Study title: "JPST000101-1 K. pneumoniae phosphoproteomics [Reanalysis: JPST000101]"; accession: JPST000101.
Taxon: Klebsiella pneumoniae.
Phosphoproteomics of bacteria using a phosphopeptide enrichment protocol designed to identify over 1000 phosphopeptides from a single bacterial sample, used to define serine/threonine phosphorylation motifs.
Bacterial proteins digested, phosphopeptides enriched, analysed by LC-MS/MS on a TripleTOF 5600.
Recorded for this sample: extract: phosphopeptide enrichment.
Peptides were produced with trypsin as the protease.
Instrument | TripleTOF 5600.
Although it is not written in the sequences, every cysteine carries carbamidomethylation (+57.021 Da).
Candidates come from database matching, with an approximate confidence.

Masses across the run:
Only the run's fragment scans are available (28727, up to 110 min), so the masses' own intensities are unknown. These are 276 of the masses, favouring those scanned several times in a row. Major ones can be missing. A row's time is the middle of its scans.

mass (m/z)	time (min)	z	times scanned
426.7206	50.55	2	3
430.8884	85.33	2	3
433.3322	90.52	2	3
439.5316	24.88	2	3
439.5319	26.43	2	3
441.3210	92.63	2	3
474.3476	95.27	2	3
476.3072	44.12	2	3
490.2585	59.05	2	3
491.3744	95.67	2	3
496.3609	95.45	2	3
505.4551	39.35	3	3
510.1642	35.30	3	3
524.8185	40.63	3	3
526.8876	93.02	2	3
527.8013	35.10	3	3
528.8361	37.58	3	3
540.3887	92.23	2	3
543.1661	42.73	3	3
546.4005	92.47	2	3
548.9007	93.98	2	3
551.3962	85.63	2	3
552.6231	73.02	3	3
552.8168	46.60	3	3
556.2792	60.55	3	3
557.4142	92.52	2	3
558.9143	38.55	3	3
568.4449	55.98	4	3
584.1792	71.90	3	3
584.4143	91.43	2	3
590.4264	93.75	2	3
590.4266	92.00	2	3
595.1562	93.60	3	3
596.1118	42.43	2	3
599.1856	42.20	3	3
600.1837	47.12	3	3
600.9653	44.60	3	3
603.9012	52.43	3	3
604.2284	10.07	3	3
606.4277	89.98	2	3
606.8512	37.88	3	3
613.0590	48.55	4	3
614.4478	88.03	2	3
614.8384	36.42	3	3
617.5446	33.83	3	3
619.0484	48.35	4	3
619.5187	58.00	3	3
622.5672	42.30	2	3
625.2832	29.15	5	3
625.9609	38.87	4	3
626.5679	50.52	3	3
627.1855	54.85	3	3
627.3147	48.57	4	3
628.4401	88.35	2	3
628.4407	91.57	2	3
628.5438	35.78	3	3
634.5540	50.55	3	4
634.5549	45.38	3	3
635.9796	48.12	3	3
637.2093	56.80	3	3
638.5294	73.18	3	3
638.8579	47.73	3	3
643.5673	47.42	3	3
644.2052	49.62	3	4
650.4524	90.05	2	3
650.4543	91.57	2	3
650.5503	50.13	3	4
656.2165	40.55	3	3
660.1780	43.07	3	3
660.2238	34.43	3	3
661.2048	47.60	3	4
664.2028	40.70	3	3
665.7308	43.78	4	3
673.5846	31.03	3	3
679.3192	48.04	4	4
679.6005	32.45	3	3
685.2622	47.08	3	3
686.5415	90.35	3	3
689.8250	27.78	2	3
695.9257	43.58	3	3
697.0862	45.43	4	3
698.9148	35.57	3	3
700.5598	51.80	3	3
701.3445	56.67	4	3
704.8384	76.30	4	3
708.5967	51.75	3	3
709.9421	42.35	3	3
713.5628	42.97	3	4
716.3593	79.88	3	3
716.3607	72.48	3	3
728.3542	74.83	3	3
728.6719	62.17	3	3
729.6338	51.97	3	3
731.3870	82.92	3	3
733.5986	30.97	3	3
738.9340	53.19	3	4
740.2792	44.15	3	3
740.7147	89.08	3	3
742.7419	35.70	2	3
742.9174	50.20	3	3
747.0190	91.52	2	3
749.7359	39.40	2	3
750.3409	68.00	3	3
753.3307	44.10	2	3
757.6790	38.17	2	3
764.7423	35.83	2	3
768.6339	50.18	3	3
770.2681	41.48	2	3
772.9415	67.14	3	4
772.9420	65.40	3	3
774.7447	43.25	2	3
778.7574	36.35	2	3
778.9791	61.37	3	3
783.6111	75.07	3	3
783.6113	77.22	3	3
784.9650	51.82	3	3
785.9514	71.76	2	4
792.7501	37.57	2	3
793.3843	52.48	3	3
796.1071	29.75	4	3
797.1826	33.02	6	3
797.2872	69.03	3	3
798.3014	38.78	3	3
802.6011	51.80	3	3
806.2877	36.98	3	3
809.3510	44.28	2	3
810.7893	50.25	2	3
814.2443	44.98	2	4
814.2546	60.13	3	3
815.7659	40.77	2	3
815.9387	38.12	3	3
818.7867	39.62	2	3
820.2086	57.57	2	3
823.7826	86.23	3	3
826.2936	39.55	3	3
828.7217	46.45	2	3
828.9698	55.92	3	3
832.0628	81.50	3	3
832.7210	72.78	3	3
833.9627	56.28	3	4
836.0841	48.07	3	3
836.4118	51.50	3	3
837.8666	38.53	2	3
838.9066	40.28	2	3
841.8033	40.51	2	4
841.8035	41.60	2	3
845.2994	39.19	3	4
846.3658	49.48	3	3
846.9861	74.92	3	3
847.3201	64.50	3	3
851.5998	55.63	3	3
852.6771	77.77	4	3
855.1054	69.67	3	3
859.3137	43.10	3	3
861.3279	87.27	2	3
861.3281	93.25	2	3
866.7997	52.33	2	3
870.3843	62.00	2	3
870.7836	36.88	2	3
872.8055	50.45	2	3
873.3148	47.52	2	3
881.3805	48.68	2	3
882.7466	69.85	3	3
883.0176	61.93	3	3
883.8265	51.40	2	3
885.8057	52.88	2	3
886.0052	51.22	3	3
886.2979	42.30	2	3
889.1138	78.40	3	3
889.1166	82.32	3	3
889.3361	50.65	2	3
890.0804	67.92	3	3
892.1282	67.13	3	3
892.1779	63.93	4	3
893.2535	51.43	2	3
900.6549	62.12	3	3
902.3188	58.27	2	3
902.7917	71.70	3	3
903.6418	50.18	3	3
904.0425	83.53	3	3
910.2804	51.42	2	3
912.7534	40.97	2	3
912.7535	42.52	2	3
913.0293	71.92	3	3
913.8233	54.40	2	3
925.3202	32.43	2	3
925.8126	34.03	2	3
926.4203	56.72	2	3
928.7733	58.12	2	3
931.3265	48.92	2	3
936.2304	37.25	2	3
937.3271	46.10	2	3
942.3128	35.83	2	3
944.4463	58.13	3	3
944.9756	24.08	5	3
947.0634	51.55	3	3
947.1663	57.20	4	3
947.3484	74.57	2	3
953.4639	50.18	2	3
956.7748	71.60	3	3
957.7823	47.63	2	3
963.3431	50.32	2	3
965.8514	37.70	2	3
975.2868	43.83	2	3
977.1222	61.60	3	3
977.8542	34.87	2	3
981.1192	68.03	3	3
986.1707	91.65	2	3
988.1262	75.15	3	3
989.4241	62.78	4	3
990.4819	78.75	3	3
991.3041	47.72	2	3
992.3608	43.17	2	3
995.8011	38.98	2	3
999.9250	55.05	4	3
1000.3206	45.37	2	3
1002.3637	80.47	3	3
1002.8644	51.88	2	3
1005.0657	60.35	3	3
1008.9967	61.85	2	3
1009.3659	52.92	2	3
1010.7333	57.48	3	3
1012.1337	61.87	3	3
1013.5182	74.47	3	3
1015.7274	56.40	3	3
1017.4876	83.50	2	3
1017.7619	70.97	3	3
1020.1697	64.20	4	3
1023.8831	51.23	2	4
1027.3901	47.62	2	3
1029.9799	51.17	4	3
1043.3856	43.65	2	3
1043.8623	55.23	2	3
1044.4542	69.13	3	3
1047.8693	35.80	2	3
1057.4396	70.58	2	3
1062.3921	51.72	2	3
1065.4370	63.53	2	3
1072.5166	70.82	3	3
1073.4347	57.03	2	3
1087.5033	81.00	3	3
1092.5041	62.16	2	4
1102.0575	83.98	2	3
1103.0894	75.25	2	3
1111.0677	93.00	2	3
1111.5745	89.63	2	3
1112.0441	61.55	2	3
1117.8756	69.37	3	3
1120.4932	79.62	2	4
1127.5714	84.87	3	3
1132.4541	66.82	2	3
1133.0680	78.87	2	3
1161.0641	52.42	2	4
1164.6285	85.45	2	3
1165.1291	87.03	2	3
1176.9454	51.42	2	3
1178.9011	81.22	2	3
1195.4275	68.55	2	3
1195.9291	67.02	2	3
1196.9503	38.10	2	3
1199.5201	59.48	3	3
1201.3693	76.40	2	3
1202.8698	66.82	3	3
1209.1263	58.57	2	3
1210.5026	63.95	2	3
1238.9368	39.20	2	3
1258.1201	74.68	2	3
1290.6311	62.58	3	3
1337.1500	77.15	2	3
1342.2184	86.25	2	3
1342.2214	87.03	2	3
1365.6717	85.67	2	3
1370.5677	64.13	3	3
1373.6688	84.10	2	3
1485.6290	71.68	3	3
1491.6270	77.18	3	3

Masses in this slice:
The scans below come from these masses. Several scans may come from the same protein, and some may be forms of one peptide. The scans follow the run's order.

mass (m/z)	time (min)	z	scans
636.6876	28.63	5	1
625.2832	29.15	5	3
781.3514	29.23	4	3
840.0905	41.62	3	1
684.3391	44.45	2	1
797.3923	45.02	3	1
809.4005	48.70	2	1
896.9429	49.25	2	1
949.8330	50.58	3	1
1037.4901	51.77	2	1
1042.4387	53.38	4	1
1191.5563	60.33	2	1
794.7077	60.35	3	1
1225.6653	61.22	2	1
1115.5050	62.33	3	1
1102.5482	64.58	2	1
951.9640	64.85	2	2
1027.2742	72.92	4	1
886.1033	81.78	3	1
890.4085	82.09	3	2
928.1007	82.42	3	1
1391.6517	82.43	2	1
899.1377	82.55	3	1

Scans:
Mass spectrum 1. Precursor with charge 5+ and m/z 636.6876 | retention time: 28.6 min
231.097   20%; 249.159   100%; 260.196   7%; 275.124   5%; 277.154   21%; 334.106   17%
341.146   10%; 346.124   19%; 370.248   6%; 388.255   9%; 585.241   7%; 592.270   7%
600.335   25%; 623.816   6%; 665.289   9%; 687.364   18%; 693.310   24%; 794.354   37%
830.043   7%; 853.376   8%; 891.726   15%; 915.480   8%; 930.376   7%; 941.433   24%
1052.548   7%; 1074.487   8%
First choice: unidentified

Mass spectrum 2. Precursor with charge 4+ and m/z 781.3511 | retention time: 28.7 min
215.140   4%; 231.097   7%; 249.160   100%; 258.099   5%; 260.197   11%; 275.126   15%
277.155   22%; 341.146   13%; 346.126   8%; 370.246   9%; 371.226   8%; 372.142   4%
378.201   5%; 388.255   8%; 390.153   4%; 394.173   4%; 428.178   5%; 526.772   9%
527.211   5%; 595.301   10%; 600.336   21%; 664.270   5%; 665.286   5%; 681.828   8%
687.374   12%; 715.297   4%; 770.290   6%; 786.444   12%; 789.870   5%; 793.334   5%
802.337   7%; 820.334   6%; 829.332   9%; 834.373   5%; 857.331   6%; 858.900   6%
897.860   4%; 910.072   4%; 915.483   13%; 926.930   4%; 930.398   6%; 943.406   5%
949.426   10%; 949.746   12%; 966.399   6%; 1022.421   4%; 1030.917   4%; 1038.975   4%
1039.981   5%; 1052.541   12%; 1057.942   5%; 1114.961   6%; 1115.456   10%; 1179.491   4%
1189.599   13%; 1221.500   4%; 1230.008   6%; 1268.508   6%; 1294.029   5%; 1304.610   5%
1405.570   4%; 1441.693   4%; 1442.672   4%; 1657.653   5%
First choice: YLTEDASEHSHHHHHDHHEVSPDQIK - very strong
Fragment matches:
215.140   4% "LT internal"; 231.097   7% "TE internal"; 249.160   100% "a2"; 258.099   5% "none"; 260.197   11% "y2"; 275.126   15% "HH internal"
277.155   22% "b2"; 341.146   13% "PDQ internal"; 346.126   8% "TED internal"; 370.246   9% "y3-H2O"; 371.226   8% "y3-NH3"; 372.142   4% "none"
378.201   5% "b3"; 388.255   8% "y3"; 390.153   4% "HHD internal"; 394.173   4% "none"; 428.178   5% "SPDQ internal"; 526.772   9% "y9^2+"
527.211   5% "HHHD internal"; 595.301   10% "y10^2+"; 600.336   21% "y5"; 664.270   5% "none"; 665.286   5% "none"; 681.828   8% "none"
687.374   12% "y6"; 715.297   4% "none"; 770.290   6% "none"; 786.444   12% "y7"; 789.870   5% "y13^2+"; 793.334   5% "none"
802.337   7% "none"; 820.334   6% "none"; 829.332   9% "none"; 834.373   5% "y21^3+"; 857.331   6% "none"; 858.900   6% "none"
897.860   4% "none"; 910.072   4% "none"; 915.483   13% "y8"; 926.930   4% "y15^2+"; 930.398   6% "none"; 943.406   5% "none"
949.426   10% "y24^3+"; 949.746   12% "none"; 966.399   6% "none"; 1022.421   4% "none"; 1030.917   4% "none"; 1038.975   4% "y17^2+"
1039.981   5% "none"; 1052.541   12% "y9"; 1057.942   5% "none"; 1114.961   6% "none"; 1115.456   10% "b10-H2O"; 1179.491   4% "none"
1189.599   13% "y10"; 1221.500   4% "none"; 1230.008   6% "none"; 1268.508   6% "none"; 1294.029   5% "none"; 1304.610   5% "y11"
1405.570   4% "none"; 1441.693   4% "y12"; 1442.672   4% "none"; 1657.653   5% "none"

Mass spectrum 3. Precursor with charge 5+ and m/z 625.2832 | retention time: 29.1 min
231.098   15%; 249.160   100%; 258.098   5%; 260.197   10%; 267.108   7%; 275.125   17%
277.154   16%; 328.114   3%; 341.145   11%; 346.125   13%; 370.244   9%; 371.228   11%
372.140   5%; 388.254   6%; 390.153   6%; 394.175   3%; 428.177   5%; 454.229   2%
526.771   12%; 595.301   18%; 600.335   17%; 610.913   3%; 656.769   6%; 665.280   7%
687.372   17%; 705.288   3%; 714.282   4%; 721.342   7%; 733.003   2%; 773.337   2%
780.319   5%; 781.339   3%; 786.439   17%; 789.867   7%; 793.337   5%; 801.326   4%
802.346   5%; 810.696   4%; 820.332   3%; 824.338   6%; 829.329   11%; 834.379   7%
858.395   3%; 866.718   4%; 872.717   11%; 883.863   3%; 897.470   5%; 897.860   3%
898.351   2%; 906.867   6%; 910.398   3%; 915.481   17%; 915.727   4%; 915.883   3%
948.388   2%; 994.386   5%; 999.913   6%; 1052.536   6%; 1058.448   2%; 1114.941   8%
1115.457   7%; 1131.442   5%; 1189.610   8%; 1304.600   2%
The same neutral mass as scan 2, in a different charge state and at about the same time. The peaks in common include scan 2's y7, y8, y9, y9^2+, y10, y10^2+, y13^2+ and y21^3+.
First choice: YLTEDASEHSHHHHHDHHEVSPDQIK - very strong
Fragment matches:
231.098   15% "TE internal"; 249.160   100% "a2"; 258.098   5% "none"; 260.197   10% "y2"; 267.108   7% "EH internal"; 275.125   17% "HH internal"
277.154   16% "b2"; 328.114   3% "TED-H2O internal"; 341.145   11% "PDQ internal"; 346.125   13% "TED internal"; 370.244   9% "y3-H2O"; 371.228   11% "y3-NH3"
372.140   5% "none"; 388.254   6% "y3"; 390.153   6% "HHD internal"; 394.175   3% "none"; 428.177   5% "SPDQ internal"; 454.229   2% "PDQI internal"
526.771   12% "y9^2+"; 595.301   18% "y10^2+"; 600.335   17% "y5"; 610.913   3% "none"; 656.769   6% "none"; 665.280   7% "none"
687.372   17% "y6"; 705.288   3% "none"; 714.282   4% "none"; 721.342   7% "y12^2+"; 733.003   2% "none"; 773.337   2% "none"
780.319   5% "none"; 781.339   3% "none"; 786.439   17% "y7"; 789.867   7% "y13^2+"; 793.337   5% "none"; 801.326   4% "none"
802.346   5% "none"; 810.696   4% "y20^3+"; 820.332   3% "none"; 824.338   6% "none"; 829.329   11% "none"; 834.379   7% "y21^3+"
858.395   3% "y14^2+"; 866.718   4% "none"; 872.717   11% "y22^3+"; 883.863   3% "none"; 897.470   5% "y8-H2O"; 897.860   3% "none"
898.351   2% "none"; 906.867   6% "none"; 910.398   3% "none"; 915.481   17% "y8"; 915.727   4% "y23^3+"; 915.883   3% "none"
948.388   2% "none"; 994.386   5% "none"; 999.913   6% "none"; 1052.536   6% "y9"; 1058.448   2% "none"; 1114.941   8% "none"
1115.457   7% "b10-H2O"; 1131.442   5% "none"; 1189.610   8% "y10"; 1304.600   2% "none"

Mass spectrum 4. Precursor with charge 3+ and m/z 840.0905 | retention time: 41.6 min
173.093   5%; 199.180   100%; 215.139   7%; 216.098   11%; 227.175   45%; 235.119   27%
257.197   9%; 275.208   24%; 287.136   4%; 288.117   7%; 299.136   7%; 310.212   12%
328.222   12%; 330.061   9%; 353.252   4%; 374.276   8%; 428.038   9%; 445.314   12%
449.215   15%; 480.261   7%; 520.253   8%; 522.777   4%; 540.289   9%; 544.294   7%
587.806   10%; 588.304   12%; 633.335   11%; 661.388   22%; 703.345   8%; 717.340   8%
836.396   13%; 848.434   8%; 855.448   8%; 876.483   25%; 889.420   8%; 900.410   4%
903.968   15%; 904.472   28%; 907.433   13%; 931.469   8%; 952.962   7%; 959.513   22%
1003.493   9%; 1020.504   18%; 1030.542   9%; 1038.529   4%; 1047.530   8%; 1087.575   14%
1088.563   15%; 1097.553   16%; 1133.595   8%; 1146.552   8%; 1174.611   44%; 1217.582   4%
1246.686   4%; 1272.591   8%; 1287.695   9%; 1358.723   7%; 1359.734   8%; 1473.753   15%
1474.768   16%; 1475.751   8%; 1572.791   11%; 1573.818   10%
First choice: ILTANTPHVDAISGAT[Phospho]SQSEAVKK - strong; ILTANTPHVDAISGATS[Phospho]QSEAVKK - very weak
Fragment matches under the best match:
173.093   5% "TA internal"; 199.180   100% "a2"; 215.139   7% "LT internal"; 216.098   11% "NT internal"; 227.175   45% "b2"; 235.119   27% "PH internal"
257.197   9% "y2-H2O"; 275.208   24% "y2"; 287.136   4% "TAN internal"; 288.117   7% "SEA internal"; 299.136   7% "none"; 310.212   12% "b3-H2O"
328.222   12% "b3"; 330.061   9% "none"; 353.252   4% "none"; 374.276   8% "y3"; 428.038   9% "none"; 445.314   12% "y4"
449.215   15% "PHVD internal"; 480.261   7% "y9-H3PO4^2+"; 520.253   8% "PHVDA internal"; 522.777   4% "b10-H2O^2+"; 540.289   9% "none"; 544.294   7% "y11-H3PO4^2+"
587.806   10% "y12-H3PO4^2+"; 588.304   12% "y12-H3PO4^2+ isotope"; 633.335   11% "PHVDAI internal"; 661.388   22% "y6"; 703.345   8% "none"; 717.340   8% "none"
836.396   13% "none"; 848.434   8% "none"; 855.448   8% "y17-H3PO4^2+"; 876.483   25% "y8"; 889.420   8% "none"; 900.410   4% "none"
903.968   15% "y18-H3PO4^2+"; 904.472   28% "y18-H3PO4^2+ isotope"; 907.433   13% "none"; 931.469   8% "none"; 952.962   7% "y18^2+"; 959.513   22% "y9-H3PO4"
1003.493   9% "y19^2+"; 1020.504   18% "none"; 1030.542   9% "y10-H3PO4"; 1038.529   4% "none"; 1047.530   8% "none"; 1087.575   14% "y11-H3PO4"
1088.563   15% "none"; 1097.553   16% "y22-H3PO4^2+"; 1133.595   8% "b11"; 1146.552   8% "y22^2+"; 1174.611   44% "y12-H3PO4"; 1217.582   4% "none"
1246.686   4% "b12"; 1272.591   8% "y12"; 1287.695   9% "y13-H3PO4"; 1358.723   7% "y14-H3PO4"; 1359.734   8% "y14-H3PO4 isotope"; 1473.753   15% "y15-H3PO4"
1474.768   16% "y15-H3PO4 isotope"; 1475.751   8% "none"; 1572.791   11% "none"; 1573.818   10% "none"

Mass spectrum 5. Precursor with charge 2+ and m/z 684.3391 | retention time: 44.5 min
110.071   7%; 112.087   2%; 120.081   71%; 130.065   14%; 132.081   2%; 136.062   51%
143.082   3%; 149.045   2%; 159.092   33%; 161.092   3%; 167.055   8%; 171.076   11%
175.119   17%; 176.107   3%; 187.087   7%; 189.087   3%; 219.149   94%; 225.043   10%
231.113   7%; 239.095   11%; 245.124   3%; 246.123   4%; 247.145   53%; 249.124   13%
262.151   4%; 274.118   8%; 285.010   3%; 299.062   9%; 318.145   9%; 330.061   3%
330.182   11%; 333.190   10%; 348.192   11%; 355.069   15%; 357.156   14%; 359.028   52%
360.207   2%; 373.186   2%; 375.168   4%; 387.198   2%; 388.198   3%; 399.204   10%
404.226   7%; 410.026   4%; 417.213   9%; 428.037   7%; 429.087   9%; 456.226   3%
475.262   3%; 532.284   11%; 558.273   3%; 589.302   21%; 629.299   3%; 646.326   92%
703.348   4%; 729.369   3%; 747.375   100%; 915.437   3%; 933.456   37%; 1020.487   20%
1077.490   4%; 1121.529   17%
First choice: VFTSWTGGGAAASR - very strong
Fragment matches:
110.071   7% "none"; 112.087   2% "R-NH3 immonium"; 120.081   71% "F immonium"; 130.065   14% "none"; 132.081   2% "none"; 136.062   51% "none"
143.082   3% "AA internal"; 149.045   2% "none"; 159.092   33% "W immonium"; 161.092   3% "TS-CO internal"; 167.055   8% "none"; 171.076   11% "TS-H2O internal"
175.119   17% "y1"; 176.107   3% "none"; 187.087   7% "none"; 189.087   3% "TS internal"; 219.149   94% "a2"; 225.043   10% "none"
231.113   7% "FT-H2O internal"; 239.095   11% "none"; 245.124   3% "y2-NH3"; 246.123   4% "SW-CO internal"; 247.145   53% "b2"; 249.124   13% "FT internal"
262.151   4% "y2"; 274.118   8% "SW internal"; 285.010   3% "none"; 299.062   9% "none"; 318.145   9% "none"; 330.061   3% "none"
330.182   11% "b3-H2O"; 333.190   10% "y3"; 348.192   11% "b3"; 355.069   15% "none"; 357.156   14% "TSW-H2O internal"; 359.028   52% "none"
360.207   2% "none"; 373.186   2% "none"; 375.168   4% "TSW internal"; 387.198   2% "y4-NH3"; 388.198   3% "none"; 399.204   10% "none"
404.226   7% "y4"; 410.026   4% "none"; 417.213   9% "b4-H2O"; 428.037   7% "none"; 429.087   9% "none"; 456.226   3% "none"
475.262   3% "y5"; 532.284   11% "y6"; 558.273   3% "none"; 589.302   21% "y7"; 629.299   3% "y8-NH3"; 646.326   92% "y8"
703.348   4% "none"; 729.369   3% "y9-H2O"; 747.375   100% "y9"; 915.437   3% "y10-H2O"; 933.456   37% "y10"; 1020.487   20% "y11"
1077.490   4% "none"; 1121.529   17% "y12"

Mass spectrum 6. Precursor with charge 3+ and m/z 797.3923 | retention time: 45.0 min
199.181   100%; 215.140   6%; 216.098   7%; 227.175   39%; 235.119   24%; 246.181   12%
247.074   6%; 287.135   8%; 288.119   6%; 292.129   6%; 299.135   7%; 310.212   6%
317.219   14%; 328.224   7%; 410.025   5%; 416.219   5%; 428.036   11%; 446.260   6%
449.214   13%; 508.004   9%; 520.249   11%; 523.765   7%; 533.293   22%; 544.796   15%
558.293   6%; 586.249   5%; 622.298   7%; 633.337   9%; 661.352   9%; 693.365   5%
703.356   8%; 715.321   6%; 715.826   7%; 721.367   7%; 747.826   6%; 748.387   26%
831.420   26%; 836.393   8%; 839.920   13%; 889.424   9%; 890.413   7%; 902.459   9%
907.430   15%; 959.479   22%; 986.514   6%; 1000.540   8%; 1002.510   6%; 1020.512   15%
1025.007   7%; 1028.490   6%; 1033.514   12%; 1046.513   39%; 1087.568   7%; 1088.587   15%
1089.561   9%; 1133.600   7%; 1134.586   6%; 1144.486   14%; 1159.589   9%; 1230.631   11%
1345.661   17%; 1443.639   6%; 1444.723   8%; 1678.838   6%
Compared with scan 4, this peptide measures about 128.09 Da lighter. The peaks in common include scan 4's b2, b3 and b11. Shifted by that mass: scan 4's y3 to 246.181 (y2 here), y4 to 317.219 (y3 here), y6 to 533.293 (y5 here), y8 to 748.387 (y7 here), y12 to 1144.486 (y11 here).
First choice: ILTANTPHVDAISGAT[Phospho]SQSEAVK - strong; ILTANTPHVDAISGATS[Phospho]QSEAVK - very weak
Fragment matches under the best match:
199.181   100% "a2"; 215.140   6% "LT internal"; 216.098   7% "NT internal"; 227.175   39% "b2"; 235.119   24% "PH internal"; 246.181   12% "y2"
247.074   6% "none"; 287.135   8% "TAN internal"; 288.119   6% "SEA internal"; 292.129   6% "none"; 299.135   7% "none"; 310.212   6% "b3-H2O"
317.219   14% "y3"; 328.224   7% "b3"; 410.025   5% "none"; 416.219   5% "b8-NH3^2+"; 428.036   11% "none"; 446.260   6% "y4"
449.214   13% "PHVD internal"; 508.004   9% "none"; 520.249   11% "PHVDA internal"; 523.765   7% "y11-H3PO4^2+"; 533.293   22% "y5"; 544.796   15% "none"
558.293   6% "b11-H2O^2+"; 586.249   5% "none"; 622.298   7% "none"; 633.337   9% "PHVDAI internal"; 661.352   9% "y6"; 693.365   5% "none"
703.356   8% "none"; 715.321   6% "none"; 715.826   7% "none"; 721.367   7% "none"; 747.826   6% "none"; 748.387   26% "y7"
831.420   26% "none"; 836.393   8% "none"; 839.920   13% "y17-H3PO4^2+"; 889.424   9% "none"; 890.413   7% "none"; 902.459   9% "y9-H3PO4"
907.430   15% "none"; 959.479   22% "y10-H3PO4"; 986.514   6% "none"; 1000.540   8% "none"; 1002.510   6% "none"; 1020.512   15% "none"
1025.007   7% "none"; 1028.490   6% "none"; 1033.514   12% "y21-H3PO4^2+"; 1046.513   39% "y11-H3PO4"; 1087.568   7% "none"; 1088.587   15% "none"
1089.561   9% "none"; 1133.600   7% "b11"; 1134.586   6% "none"; 1144.486   14% "y11"; 1159.589   9% "y12-H3PO4"; 1230.631   11% "y13-H3PO4"
1345.661   17% "y14-H3PO4"; 1443.639   6% "y14"; 1444.723   8% "none"; 1678.838   6% "y17-H3PO4"

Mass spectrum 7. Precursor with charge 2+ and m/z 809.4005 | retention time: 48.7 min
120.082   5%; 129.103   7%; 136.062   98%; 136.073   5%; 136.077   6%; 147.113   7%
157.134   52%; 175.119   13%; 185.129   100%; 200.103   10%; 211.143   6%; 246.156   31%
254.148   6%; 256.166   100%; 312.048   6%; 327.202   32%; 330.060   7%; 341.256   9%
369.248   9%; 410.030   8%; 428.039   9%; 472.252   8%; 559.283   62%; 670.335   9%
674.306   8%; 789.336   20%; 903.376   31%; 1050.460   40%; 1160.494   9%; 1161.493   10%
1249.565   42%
First choice: AIAIAQFNDDSPEAR - very strong
Fragment matches:
120.082   5% "F immonium"; 129.103   7% "none"; 136.062   98% "none"; 136.073   5% "none"; 136.077   6% "none"; 147.113   7% "none"
157.134   52% "a2"; 175.119   13% "y1"; 185.129   100% "b2"; 200.103   10% "AQ internal"; 211.143   6% "none"; 246.156   31% "y2"
254.148   6% "none"; 256.166   100% "b3"; 312.048   6% "none"; 327.202   32% "none"; 330.060   7% "none"; 341.256   9% "a4"
369.248   9% "b4"; 410.030   8% "none"; 428.039   9% "none"; 472.252   8% "y4"; 559.283   62% "y5"; 670.335   9% "none"
674.306   8% "y6"; 789.336   20% "y7"; 903.376   31% "y8"; 1050.460   40% "y9"; 1160.494   9% "y10-H2O"; 1161.493   10% "y10-NH3"
1249.565   42% "none"

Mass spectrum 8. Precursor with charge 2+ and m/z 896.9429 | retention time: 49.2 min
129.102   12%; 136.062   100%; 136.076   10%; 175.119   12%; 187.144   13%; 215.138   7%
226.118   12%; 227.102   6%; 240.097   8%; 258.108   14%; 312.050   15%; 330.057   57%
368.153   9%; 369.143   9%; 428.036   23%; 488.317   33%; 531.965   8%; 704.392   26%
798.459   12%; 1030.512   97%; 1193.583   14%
First choice: TLQEQYPNDTDLLSR - strong
Fragment matches:
129.102   12% "none"; 136.062   100% "none"; 136.076   10% "Y immonium"; 175.119   12% "y1"; 187.144   13% "a2"; 215.138   7% "b2"
226.118   12% "none"; 227.102   6% "none"; 240.097   8% "QE-H2O internal"; 258.108   14% "QE internal"; 312.050   15% "none"; 330.057   57% "none"
368.153   9% "none"; 369.143   9% "none"; 428.036   23% "none"; 488.317   33% "y4"; 531.965   8% "none"; 704.392   26% "y6"
798.459   12% "none"; 1030.512   97% "y9"; 1193.583   14% "y10"

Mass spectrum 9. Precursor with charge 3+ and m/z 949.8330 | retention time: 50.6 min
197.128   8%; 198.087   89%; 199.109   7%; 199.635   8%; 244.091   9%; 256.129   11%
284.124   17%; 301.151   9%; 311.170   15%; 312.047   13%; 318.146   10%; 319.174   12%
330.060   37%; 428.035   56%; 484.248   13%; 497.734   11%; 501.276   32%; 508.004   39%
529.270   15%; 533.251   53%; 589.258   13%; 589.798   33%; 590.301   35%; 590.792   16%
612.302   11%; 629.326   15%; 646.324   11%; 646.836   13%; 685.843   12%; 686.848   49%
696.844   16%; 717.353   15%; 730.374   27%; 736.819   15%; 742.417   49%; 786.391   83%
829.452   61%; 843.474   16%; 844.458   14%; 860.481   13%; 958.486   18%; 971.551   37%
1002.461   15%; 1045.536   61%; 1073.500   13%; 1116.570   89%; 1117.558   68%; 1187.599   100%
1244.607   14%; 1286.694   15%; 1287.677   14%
First choice: KGDQSLTLKPGESAFVAASESPVQVSGR isolated at M+2 - strong
Fragment matches:
197.128   8% "none"; 198.087   89% "none"; 199.109   7% "none"; 199.635   8% "none"; 244.091   9% "none"; 256.129   11% "none"
284.124   17% "b3-NH3"; 301.151   9% "b3"; 311.170   15% "none"; 312.047   13% "none"; 318.146   10% "none"; 319.174   12% "y3"
330.060   37% "none"; 428.035   56% "none"; 484.248   13% "none"; 497.734   11% "none"; 501.276   32% "none"; 508.004   39% "none"
529.270   15% "y5-NH3"; 533.251   53% "none"; 589.258   13% "PGESAF internal"; 589.798   33% "none"; 590.301   35% "none"; 590.792   16% "none"
612.302   11% "b6-NH3"; 629.326   15% "b6"; 646.324   11% "none"; 646.836   13% "none"; 685.843   12% "none"; 686.848   49% "none"
696.844   16% "none"; 717.353   15% "none"; 730.374   27% "b7"; 736.819   15% "none"; 742.417   49% "y7"; 786.391   83% "none"
829.452   61% "y8"; 843.474   16% "none"; 844.458   14% "none"; 860.481   13% "none"; 958.486   18% "y9"; 971.551   37% "b9"
1002.461   15% "none"; 1045.536   61% "y10"; 1073.500   13% "none"; 1116.570   89% "y11"; 1117.558   68% "none"; 1187.599   100% "y12"
1244.607   14% "none"; 1286.694   15% "y13"; 1287.677   14% "none"

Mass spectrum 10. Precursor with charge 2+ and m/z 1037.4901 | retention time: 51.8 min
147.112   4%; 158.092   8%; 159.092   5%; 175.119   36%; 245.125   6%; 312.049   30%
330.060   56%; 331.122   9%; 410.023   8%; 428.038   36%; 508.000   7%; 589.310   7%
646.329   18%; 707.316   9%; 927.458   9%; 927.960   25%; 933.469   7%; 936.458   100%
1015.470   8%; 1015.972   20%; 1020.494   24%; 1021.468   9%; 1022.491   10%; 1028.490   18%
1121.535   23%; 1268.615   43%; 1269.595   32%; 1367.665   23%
Compared with scan 5, the neutral mass is about 706.30 Da heavier. Shared peaks include scan 5's y1, y7, y8, y10, y11 and y12.
First choice: SDQYGRVFTSWTGGGAAASR - very strong
Fragment matches:
147.112   4% "none"; 158.092   8% "y1-NH3"; 159.092   5% "W immonium"; 175.119   36% "y1"; 245.125   6% "y2-NH3"; 312.049   30% "none"
330.060   56% "none"; 331.122   9% "b3"; 410.023   8% "none"; 428.038   36% "none"; 508.000   7% "none"; 589.310   7% "y7"
646.329   18% "y8"; 707.316   9% "b6"; 927.458   9% "y18-H2O^2+"; 927.960   25% "y18-NH3^2+"; 933.469   7% "y10"; 936.458   100% "y18^2+"
1015.470   8% "none"; 1015.972   20% "none"; 1020.494   24% "y11"; 1021.468   9% "none"; 1022.491   10% "none"; 1028.490   18% "parent-H2O^2+"
1121.535   23% "y12"; 1268.615   43% "y13"; 1269.595   32% "none"; 1367.665   23% "y14"

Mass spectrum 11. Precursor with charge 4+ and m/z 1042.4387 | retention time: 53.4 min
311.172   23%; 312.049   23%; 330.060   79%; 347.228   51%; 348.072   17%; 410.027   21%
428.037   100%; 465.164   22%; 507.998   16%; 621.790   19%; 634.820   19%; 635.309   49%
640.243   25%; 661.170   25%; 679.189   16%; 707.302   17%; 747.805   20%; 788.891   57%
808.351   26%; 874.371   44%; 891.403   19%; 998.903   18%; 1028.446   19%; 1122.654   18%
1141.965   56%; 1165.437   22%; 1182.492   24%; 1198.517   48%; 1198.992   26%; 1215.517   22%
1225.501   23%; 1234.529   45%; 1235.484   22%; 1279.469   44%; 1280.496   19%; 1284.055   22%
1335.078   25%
First choice: no confident match

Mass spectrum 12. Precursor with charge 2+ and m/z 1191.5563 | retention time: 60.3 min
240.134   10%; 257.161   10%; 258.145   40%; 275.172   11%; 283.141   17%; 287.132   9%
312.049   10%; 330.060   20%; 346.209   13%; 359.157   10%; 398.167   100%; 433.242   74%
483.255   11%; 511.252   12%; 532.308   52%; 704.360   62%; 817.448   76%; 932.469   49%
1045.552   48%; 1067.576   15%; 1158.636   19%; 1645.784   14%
First choice: S[Phospho]VNDIKDDEQILDLGDVSAQK - very strong
Fragment matches:
240.134   10% "none"; 257.161   10% "y2-H2O"; 258.145   40% "y2-NH3"; 275.172   11% "y2"; 283.141   17% "b3-H3PO4"; 287.132   9% "none"
312.049   10% "none"; 330.060   20% "none"; 346.209   13% "y3"; 359.157   10% "KDD internal"; 398.167   100% "b4-H3PO4"; 433.242   74% "y4"
483.255   11% "none"; 511.252   12% "b5-H3PO4"; 532.308   52% "y5"; 704.360   62% "y7"; 817.448   76% "y8"; 932.469   49% "y9"
1045.552   48% "y10"; 1067.576   15% "none"; 1158.636   19% "y11"; 1645.784   14% "y15"

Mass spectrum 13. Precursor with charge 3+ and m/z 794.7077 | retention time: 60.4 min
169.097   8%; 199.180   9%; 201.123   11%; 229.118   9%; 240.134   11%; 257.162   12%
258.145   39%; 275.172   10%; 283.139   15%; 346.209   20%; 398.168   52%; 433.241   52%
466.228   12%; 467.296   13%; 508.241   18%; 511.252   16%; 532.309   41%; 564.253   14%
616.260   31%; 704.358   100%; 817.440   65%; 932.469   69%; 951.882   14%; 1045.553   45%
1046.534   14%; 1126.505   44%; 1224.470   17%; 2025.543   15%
The same neutral mass as scan 12, in a different charge state and at about the same time. Shared peaks include that scan's y2, y3, y4, y5, y7, y8, y9 and y10.
First choice: S[Phospho]VNDIKDDEQILDLGDVSAQK - very strong
Fragment matches:
169.097   8% "b2-H3PO4"; 199.180   9% "none"; 201.123   11% "DI-CO internal"; 229.118   9% "DI internal"; 240.134   11% "none"; 257.162   12% "y2-H2O"
258.145   39% "y2-NH3"; 275.172   10% "y2"; 283.139   15% "b3-H3PO4"; 346.209   20% "y3"; 398.168   52% "b4-H3PO4"; 433.241   52% "y4"
466.228   12% "none"; 467.296   13% "none"; 508.241   18% "none"; 511.252   16% "b5-H3PO4"; 532.309   41% "y5"; 564.253   14% "none"
616.260   31% "none"; 704.358   100% "y7"; 817.440   65% "y8"; 932.469   69% "y9"; 951.882   14% "none"; 1045.553   45% "y10"
1046.534   14% "none"; 1126.505   44% "b10-H3PO4"; 1224.470   17% "b10"; 2025.543   15% "none"

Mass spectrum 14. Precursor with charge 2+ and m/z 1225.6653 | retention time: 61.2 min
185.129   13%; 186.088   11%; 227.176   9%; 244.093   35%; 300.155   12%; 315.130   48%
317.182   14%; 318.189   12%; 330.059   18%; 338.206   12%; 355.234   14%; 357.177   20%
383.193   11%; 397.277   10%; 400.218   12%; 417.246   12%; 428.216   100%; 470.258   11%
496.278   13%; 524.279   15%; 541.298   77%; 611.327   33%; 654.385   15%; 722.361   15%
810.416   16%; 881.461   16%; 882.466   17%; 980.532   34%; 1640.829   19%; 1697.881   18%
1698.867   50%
First choice: IADQLIVGGGIANTFVAAQGHNVGK - very strong
Fragment matches:
185.129   13% "b2"; 186.088   11% "AN internal"; 227.176   9% "LI internal"; 244.093   35% "DQ internal"; 300.155   12% "b3"; 315.130   48% "ADQ internal"
317.182   14% "none"; 318.189   12% "none"; 330.059   18% "none"; 338.206   12% "none"; 355.234   14% "QLI internal"; 357.177   20% "DQL internal"
383.193   11% "none"; 397.277   10% "none"; 400.218   12% "y4-NH3"; 417.246   12% "y4"; 428.216   100% "b4"; 470.258   11% "DQLI internal"
496.278   13% "none"; 524.279   15% "b5-NH3"; 541.298   77% "b5"; 611.327   33% "y6"; 654.385   15% "b6"; 722.361   15% "y7-NH3"
810.416   16% "y8"; 881.461   16% "y9"; 882.466   17% "y9 isotope"; 980.532   34% "y10"; 1640.829   19% "y17"; 1697.881   18% "y18"
1698.867   50% "none"

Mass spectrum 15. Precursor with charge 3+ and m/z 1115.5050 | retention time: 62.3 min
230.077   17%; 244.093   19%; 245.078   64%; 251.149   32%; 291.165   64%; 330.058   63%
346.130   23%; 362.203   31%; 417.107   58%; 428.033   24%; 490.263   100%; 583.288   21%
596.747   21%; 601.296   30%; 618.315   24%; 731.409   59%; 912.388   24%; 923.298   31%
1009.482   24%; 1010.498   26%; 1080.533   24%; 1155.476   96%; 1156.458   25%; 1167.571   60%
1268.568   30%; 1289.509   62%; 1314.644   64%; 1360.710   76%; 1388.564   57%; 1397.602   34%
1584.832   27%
First choice: LHGTCIDDQDIEIDNYQFSADYLQGAASGK - strong
Fragment matches:
230.077   17% "DN internal"; 244.093   19% "DQ internal"; 245.078   64% "none"; 251.149   32% "b2"; 291.165   64% "y3"; 330.058   63% "none"
346.130   23% "none"; 362.203   31% "y4"; 417.107   58% "none"; 428.033   24% "none"; 490.263   100% "y6"; 583.288   21% "none"
596.747   21% "none"; 601.296   30% "y7-NH3"; 618.315   24% "y7"; 731.409   59% "y8"; 912.388   24% "b8"; 923.298   31% "none"
1009.482   24% "y10"; 1010.498   26% "none"; 1080.533   24% "y11"; 1155.476   96% "b10"; 1156.458   25% "none"; 1167.571   60% "y12"
1268.568   30% "b11"; 1289.509   62% "none"; 1314.644   64% "y13"; 1360.710   76% "none"; 1388.564   57% "none"; 1397.602   34% "b12"
1584.832   27% "none"

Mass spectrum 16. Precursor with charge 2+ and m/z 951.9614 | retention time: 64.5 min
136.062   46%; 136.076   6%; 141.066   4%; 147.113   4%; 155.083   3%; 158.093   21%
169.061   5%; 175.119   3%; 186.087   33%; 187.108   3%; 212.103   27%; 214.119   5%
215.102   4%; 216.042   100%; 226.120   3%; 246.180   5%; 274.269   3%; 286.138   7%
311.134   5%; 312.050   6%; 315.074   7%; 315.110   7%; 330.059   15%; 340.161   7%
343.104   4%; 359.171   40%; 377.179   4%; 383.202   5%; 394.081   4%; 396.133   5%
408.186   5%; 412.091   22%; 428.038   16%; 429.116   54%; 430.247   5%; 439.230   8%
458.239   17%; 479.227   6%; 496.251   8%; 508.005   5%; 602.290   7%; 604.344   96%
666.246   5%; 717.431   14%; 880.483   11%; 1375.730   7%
First choice: NAY[Phospho]VGPGANVYIPNFVK - very strong
Fragment matches:
136.062   46% "none"; 136.076   6% "Y immonium"; 141.066   4% "none"; 147.113   4% "y1"; 155.083   3% "GP internal"; 158.093   21% "a2"
169.061   5% "b2-NH3"; 175.119   3% "none"; 186.087   33% "b2"; 187.108   3% "none"; 212.103   27% "PN internal"; 214.119   5% "NV internal"
215.102   4% "none"; 216.042   100% "Y(ph) immonium"; 226.120   3% "PGA internal"; 246.180   5% "y2"; 274.269   3% "none"; 286.138   7% "none"
311.134   5% "none"; 312.050   6% "none"; 315.074   7% "AY[Phospho] internal"; 315.110   7% "Y[Phospho]V-CO internal"; 330.059   15% "none"; 340.161   7% "PGAN internal"
343.104   4% "Y[Phospho]V internal"; 359.171   40% "PNF internal"; 377.179   4% "NVY internal"; 383.202   5% "none"; 394.081   4% "none"; 396.133   5% "none"
408.186   5% "none"; 412.091   22% "b3-NH3"; 428.038   16% "none"; 429.116   54% "b3"; 430.247   5% "none"; 439.230   8% "PGANV internal"
458.239   17% "PNFV internal"; 479.227   6% "none"; 496.251   8% "none"; 508.005   5% "none"; 602.290   7% "PGANVY internal"; 604.344   96% "y5"
666.246   5% "none"; 717.431   14% "y6"; 880.483   11% "y7"; 1375.730   7% "y13"

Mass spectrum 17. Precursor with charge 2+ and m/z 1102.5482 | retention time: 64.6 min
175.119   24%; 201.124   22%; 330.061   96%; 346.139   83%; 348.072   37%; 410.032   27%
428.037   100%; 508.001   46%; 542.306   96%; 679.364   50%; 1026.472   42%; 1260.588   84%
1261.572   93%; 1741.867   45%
First choice: DTFVGPTLIAYSMEHPGAAAR - strong
Fragment matches:
175.119   24% "y1"; 201.124   22% "none"; 330.061   96% "none"; 346.139   83% "b3-H2O"; 348.072   37% "none"; 410.032   27% "none"
428.037   100% "none"; 508.001   46% "none"; 542.306   96% "y6"; 679.364   50% "y7"; 1026.472   42% "y10"; 1260.588   84% "y12"
1261.572   93% "none"; 1741.867   45% "y17"

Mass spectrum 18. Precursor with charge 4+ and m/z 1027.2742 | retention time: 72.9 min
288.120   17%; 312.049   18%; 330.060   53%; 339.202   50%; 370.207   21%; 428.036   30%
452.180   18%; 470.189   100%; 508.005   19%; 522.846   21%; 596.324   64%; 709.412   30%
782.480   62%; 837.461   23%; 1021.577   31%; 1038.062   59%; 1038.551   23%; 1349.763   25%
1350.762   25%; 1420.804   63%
First choice: [Gln->pyro-Glu]-QAADTPEIQQLQQQVEQNPEDAQLASQLALQLHQVGR - weak
Fragment matches:
288.120   17% "ADT internal"; 312.049   18% "none"; 330.060   53% "none"; 339.202   50% "none"; 370.207   21% "IQQ internal"; 428.036   30% "none"
452.180   18% "b5-H2O"; 470.189   100% "b5"; 508.005   19% "none"; 522.846   21% "none"; 596.324   64% "y5"; 709.412   30% "y6"
782.480   62% "none"; 837.461   23% "y7"; 1021.577   31% "y9"; 1038.062   59% "none"; 1038.551   23% "none"; 1349.763   25% "y12"
1350.762   25% "y12 isotope"; 1420.804   63% "y13"

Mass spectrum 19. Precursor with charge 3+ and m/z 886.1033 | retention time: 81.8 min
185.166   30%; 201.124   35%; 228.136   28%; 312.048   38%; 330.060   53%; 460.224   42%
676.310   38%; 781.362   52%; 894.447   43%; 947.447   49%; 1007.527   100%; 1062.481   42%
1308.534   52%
First choice: AHPDVFNLLLQVMDN[Deamidated]GTLTDNNGR isolated at M+1 - strong
Fragment matches:
185.166   30% "none"; 201.124   35% "none"; 228.136   28% "NL internal"; 312.048   38% "none"; 330.060   53% "none"; 460.224   42% "y4"
676.310   38% "none"; 781.362   52% "b7"; 894.447   43% "b8"; 947.447   49% "y9"; 1007.527   100% "b9"; 1062.481   42% "y10"
1308.534   52% "y12"

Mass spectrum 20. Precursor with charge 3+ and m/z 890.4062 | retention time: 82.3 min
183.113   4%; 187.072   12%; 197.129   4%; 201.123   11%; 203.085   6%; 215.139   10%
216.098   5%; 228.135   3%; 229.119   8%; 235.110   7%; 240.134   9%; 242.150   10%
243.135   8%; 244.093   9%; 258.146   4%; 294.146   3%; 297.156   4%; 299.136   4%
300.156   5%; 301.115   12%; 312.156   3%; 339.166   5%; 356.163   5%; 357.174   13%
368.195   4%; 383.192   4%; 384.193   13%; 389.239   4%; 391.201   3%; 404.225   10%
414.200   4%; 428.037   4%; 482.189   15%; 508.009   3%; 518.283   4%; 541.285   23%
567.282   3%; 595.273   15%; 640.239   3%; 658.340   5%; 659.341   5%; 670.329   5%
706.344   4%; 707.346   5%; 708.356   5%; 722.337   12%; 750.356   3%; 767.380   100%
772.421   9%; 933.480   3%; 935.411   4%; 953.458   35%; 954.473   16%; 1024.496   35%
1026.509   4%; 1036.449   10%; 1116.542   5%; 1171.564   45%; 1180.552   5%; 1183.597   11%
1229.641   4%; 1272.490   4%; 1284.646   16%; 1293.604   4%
First choice: GGGELNFS[Phospho]SDIDLIFAWPEHGATR - weak; GGGELNFSS[Phospho]DIDLIFAWPEHGATR - weak
Fragment matches under the best match:
183.113   4% "none"; 187.072   12% "GE internal"; 197.129   4% "none"; 201.123   11% "DI-CO internal"; 203.085   6% "none"; 215.139   10% "EL-CO internal"
216.098   5% "none"; 228.135   3% "LN internal"; 229.119   8% "DI internal"; 235.110   7% "none"; 240.134   9% "none"; 242.150   10% "none"
243.135   8% "EL internal"; 244.093   9% "GGE internal"; 258.146   4% "none"; 294.146   3% "none"; 297.156   4% "none"; 299.136   4% "none"
300.156   5% "GEL internal"; 301.115   12% "b4"; 312.156   3% "none"; 339.166   5% "ELN-H2O internal"; 356.163   5% "none"; 357.174   13% "ELN internal"
368.195   4% "none"; 383.192   4% "none"; 384.193   13% "y7^2+"; 389.239   4% "none"; 391.201   3% "none"; 404.225   10% "y4"
414.200   4% "b5"; 428.037   4% "none"; 482.189   15% "none"; 508.009   3% "none"; 518.283   4% "none"; 541.285   23% "y5"
567.282   3% "none"; 595.273   15% "none"; 640.239   3% "none"; 658.340   5% "none"; 659.341   5% "none"; 670.329   5% "y6"
706.344   4% "none"; 707.346   5% "none"; 708.356   5% "none"; 722.337   12% "none"; 750.356   3% "y7-NH3"; 767.380   100% "y7"
772.421   9% "none"; 933.480   3% "none"; 935.411   4% "none"; 953.458   35% "y8"; 954.473   16% "none"; 1024.496   35% "y9"
1026.509   4% "none"; 1036.449   10% "none"; 1116.542   5% "none"; 1171.564   45% "y10"; 1180.552   5% "none"; 1183.597   11% "none"
1229.641   4% "none"; 1272.490   4% "b12"; 1284.646   16% "y11"; 1293.604   4% "none"

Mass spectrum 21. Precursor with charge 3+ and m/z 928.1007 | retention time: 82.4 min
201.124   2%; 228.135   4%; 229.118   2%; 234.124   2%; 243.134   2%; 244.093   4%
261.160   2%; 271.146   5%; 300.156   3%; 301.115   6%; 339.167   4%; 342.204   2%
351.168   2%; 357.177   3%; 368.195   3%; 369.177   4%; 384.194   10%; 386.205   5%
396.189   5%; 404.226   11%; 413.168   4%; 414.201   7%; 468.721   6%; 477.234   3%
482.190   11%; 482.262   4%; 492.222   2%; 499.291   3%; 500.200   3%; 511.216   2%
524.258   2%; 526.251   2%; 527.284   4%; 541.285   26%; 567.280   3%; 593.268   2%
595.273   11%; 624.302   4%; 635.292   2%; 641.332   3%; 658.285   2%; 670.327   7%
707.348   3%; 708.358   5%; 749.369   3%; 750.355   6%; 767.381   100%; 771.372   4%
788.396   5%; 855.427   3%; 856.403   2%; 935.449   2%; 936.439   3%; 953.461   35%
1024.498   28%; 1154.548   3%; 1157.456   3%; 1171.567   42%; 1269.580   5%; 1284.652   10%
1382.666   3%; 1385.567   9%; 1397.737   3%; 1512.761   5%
First choice: LGGGELNFSS[Phospho]DIDLIFAWPEHGATR - weak; LGGGELNFS[Phospho]SDIDLIFAWPEHGATR - weak
Fragment matches under the best match:
201.124   2% "DI-CO internal"; 228.135   4% "b3"; 229.118   2% "DI internal"; 234.124   2% "none"; 243.134   2% "EL internal"; 244.093   4% "GGE internal"
261.160   2% "IF internal"; 271.146   5% "y5^2+"; 300.156   3% "GEL internal"; 301.115   6% "GGGE internal"; 339.167   4% "ELN-H2O internal"; 342.204   2% "IDL internal"
351.168   2% "none"; 357.177   3% "ELN internal"; 368.195   3% "none"; 369.177   4% "none"; 384.194   10% "y7^2+"; 386.205   5% "a5"
396.189   5% "b5-H2O"; 404.226   11% "y4"; 413.168   4% "none"; 414.201   7% "b5"; 468.721   6% "y8-NH3^2+"; 477.234   3% "y8^2+"
482.190   11% "none"; 482.262   4% "none"; 492.222   2% "PEHGA internal"; 499.291   3% "a6"; 500.200   3% "none"; 511.216   2% "none"
524.258   2% "y5-NH3"; 526.251   2% "none"; 527.284   4% "b6"; 541.285   26% "y5"; 567.280   3% "none"; 593.268   2% "PEHGAT internal"
595.273   11% "none"; 624.302   4% "b7-NH3"; 635.292   2% "none"; 641.332   3% "b7"; 658.285   2% "none"; 670.327   7% "y6"
707.348   3% "none"; 708.358   5% "none"; 749.369   3% "y7-H2O"; 750.355   6% "y7-NH3"; 767.381   100% "y7"; 771.372   4% "b8-NH3"
788.396   5% "b8"; 855.427   3% "none"; 856.403   2% "none"; 935.449   2% "y8-H2O"; 936.439   3% "y8-NH3"; 953.461   35% "y8"
1024.498   28% "y9"; 1154.548   3% "y10-NH3"; 1157.456   3% "b11"; 1171.567   42% "y10"; 1269.580   5% "y22-NH3^2+"; 1284.652   10% "y11"
1382.666   3% "none"; 1385.567   9% "b13"; 1397.737   3% "y12"; 1512.761   5% "y13"

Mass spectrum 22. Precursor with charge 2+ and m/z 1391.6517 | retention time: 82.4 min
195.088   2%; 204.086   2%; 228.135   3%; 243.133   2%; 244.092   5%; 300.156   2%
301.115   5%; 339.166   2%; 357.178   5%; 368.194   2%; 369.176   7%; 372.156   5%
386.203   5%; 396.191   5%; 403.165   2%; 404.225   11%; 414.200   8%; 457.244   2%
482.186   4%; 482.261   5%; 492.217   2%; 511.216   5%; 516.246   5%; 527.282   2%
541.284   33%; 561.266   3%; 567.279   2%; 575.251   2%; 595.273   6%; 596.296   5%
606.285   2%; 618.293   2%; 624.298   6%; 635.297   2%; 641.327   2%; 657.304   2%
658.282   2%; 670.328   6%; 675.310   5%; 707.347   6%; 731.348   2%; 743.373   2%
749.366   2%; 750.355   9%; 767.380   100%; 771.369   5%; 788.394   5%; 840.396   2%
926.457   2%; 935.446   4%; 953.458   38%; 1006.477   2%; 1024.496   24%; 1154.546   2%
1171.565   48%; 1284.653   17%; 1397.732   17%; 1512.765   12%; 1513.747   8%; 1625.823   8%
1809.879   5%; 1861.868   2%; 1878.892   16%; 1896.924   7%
First choice: LGGGELNFSS[Phospho]DIDLIFAWPEHGATR - strong; LGGGELNFS[Phospho]SDIDLIFAWPEHGATR - very weak
Fragment matches under the best match:
195.088   2% "HG internal"; 204.086   2% "none"; 228.135   3% "b3"; 243.133   2% "EL internal"; 244.092   5% "GGE internal"; 300.156   2% "GEL internal"
301.115   5% "GGGE internal"; 339.166   2% "ELN-H2O internal"; 357.178   5% "ELN internal"; 368.194   2% "none"; 369.176   7% "none"; 372.156   5% "none"
386.203   5% "a5"; 396.191   5% "b5-H2O"; 403.165   2% "none"; 404.225   11% "y4"; 414.200   8% "b5"; 457.244   2% "none"
482.186   4% "none"; 482.261   5% "none"; 492.217   2% "PEHGA internal"; 511.216   5% "none"; 516.246   5% "none"; 527.282   2% "b6"
541.284   33% "y5"; 561.266   3% "none"; 567.279   2% "none"; 575.251   2% "none"; 595.273   6% "none"; 596.296   5% "none"
606.285   2% "none"; 618.293   2% "none"; 624.298   6% "b7-NH3"; 635.297   2% "none"; 641.327   2% "b7"; 657.304   2% "none"
658.282   2% "none"; 670.328   6% "y6"; 675.310   5% "none"; 707.347   6% "none"; 731.348   2% "none"; 743.373   2% "none"
749.366   2% "y7-H2O"; 750.355   9% "y7-NH3"; 767.380   100% "y7"; 771.369   5% "b8-NH3"; 788.394   5% "b8"; 840.396   2% "none"
926.457   2% "none"; 935.446   4% "y8-H2O"; 953.458   38% "y8"; 1006.477   2% "y9-H2O"; 1024.496   24% "y9"; 1154.546   2% "y10-NH3"
1171.565   48% "y10"; 1284.653   17% "y11"; 1397.732   17% "y12"; 1512.765   12% "y13"; 1513.747   8% "b15-H3PO4"; 1625.823   8% "none"
1809.879   5% "y16-H3PO4"; 1861.868   2% "none"; 1878.892   16% "none"; 1896.924   7% "y17-H3PO4"

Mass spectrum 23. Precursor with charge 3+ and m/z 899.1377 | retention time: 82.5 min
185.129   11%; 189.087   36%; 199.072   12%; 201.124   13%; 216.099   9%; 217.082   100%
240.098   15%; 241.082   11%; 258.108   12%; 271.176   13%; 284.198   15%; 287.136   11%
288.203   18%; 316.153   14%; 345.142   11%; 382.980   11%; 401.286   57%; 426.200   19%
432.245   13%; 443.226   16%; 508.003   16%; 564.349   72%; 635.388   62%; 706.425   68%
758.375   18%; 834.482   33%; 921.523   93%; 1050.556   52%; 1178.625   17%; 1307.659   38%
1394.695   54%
First choice: SEVTGANVLVAIFSEQESQAAYLLR - very strong
Fragment matches:
185.129   11% "AI internal"; 189.087   36% "a2"; 199.072   12% "b2-H2O"; 201.124   13% "VT internal"; 216.099   9% "SQ internal"; 217.082   100% "b2"
240.098   15% "EQ-H2O internal"; 241.082   11% "none"; 258.108   12% "EQ internal"; 271.176   13% "y2-NH3"; 284.198   15% "LVA internal"; 287.136   11% "SQA internal"
288.203   18% "y2"; 316.153   14% "b3"; 345.142   11% "SEQ internal"; 382.980   11% "none"; 401.286   57% "y3"; 426.200   19% "none"
432.245   13% "none"; 443.226   16% "none"; 508.003   16% "none"; 564.349   72% "y4"; 635.388   62% "y5"; 706.425   68% "y6"
758.375   18% "b8"; 834.482   33% "y7"; 921.523   93% "y8"; 1050.556   52% "y9"; 1178.625   17% "y10"; 1307.659   38% "y11"
1394.695   54% "y12"

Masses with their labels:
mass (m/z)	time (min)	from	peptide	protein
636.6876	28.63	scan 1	unlabelled	-
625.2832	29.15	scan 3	YLTEDASEHSHHHHHDHHEVSPDQIK	silP
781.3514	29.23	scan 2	YLTEDASEHSHHHHHDHHEVSPDQIK	silP
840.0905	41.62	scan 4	ILTANTPHVDAISGAT[Phospho]SQSEAVKK (site uncertain)	Flavocytochrome c (A0AB73W654)
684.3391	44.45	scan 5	VFTSWTGGGAAASR	Protease 1 (P15636) of Achromobacter lyticus, a contaminant
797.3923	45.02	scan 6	ILTANTPHVDAISGAT[Phospho]SQSEAVK (site uncertain)	Flavocytochrome c (A0AB73W654)
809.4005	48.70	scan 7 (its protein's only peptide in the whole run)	AIAIAQFNDDSPEAR	sopA (rests on one peptide)
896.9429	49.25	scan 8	TLQEQYPNDTDLLSR	glgP
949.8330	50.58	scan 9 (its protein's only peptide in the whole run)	KGDQSLTLKPGESAFVAASESPVQVSGR isolated at M+2	manA (rests on one peptide)
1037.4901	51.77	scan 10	SDQYGRVFTSWTGGGAAASR	Protease 1 (P15636) of Achromobacter lyticus, a contaminant
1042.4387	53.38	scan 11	unlabelled	-
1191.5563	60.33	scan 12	S[Phospho]VNDIKDDEQILDLGDVSAQK	pgk
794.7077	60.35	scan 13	S[Phospho]VNDIKDDEQILDLGDVSAQK	pgk
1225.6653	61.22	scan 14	IADQLIVGGGIANTFVAAQGHNVGK	pgk
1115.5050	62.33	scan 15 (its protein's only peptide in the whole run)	LHGTCIDDQDIEIDNYQFSADYLQGAASGK	queF (rests on one peptide)
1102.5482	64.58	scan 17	DTFVGPTLIAYSMEHPGAAAR	rplJ
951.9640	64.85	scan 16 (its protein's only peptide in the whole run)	NAY[Phospho]VGPGANVYIPNFVK	Acyltransferase (A0AAW9UUB7) (rests on one peptide)
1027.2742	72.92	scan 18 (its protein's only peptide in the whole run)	[Gln->pyro-Glu]-QAADTPEIQQLQQQVEQNPEDAQLASQLALQLHQVGR (uncertain)	Co-chaperone YbbN (A0AAW8A7T6), if the peptide is right (rests on one peptide)
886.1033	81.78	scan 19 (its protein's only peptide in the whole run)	AHPDVFNLLLQVMDN[Deamidated]GTLTDNNGR isolated at M+1	clpA (rests on one peptide)
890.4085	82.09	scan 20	GGGELNFS[Phospho]SDIDLIFAWPEHGATR (site uncertain)	glnE
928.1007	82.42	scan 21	LGGGELNFSS[Phospho]DIDLIFAWPEHGATR (site uncertain)	glnE
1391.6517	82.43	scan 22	LGGGELNFSS[Phospho]DIDLIFAWPEHGATR (site uncertain)	glnE
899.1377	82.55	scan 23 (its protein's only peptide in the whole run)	SEVTGANVLVAIFSEQESQAAYLLR	clpA (rests on one peptide)

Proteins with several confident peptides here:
- Scans 4 and 6: 2 peptides of Flavocytochrome c (DM078_08670, A0AB73W654). These scans cover residues 432-455 of its 925 residues.
- Scans 5 and 10: 2 peptides of Protease 1 (P15636, Achromobacter lyticus), a common contaminant. These scans cover residues 429-448 of its 653 residues.
- Scans 12, 13 and 14: 2 peptides of Phosphoglycerate kinase (pgk, A6TDT1). These scans cover residues 202-226 and 268-288 of its 382 residues.
- Scans 19 and 23: 2 peptides of ATP-dependent Clp protease ATP-binding subunit ClpA (clpA, A0A4P0Y2M7). These scans cover residues 101-125 and 570-593 of its 777 residues.
- Scans 20, 21 and 22: 2 peptides of Bifunctional glutamine synthetase adenylyltransferase/adenylyl-removing enzyme (glnE, A6TE32). These scans cover residues 163-187 of its 945 residues.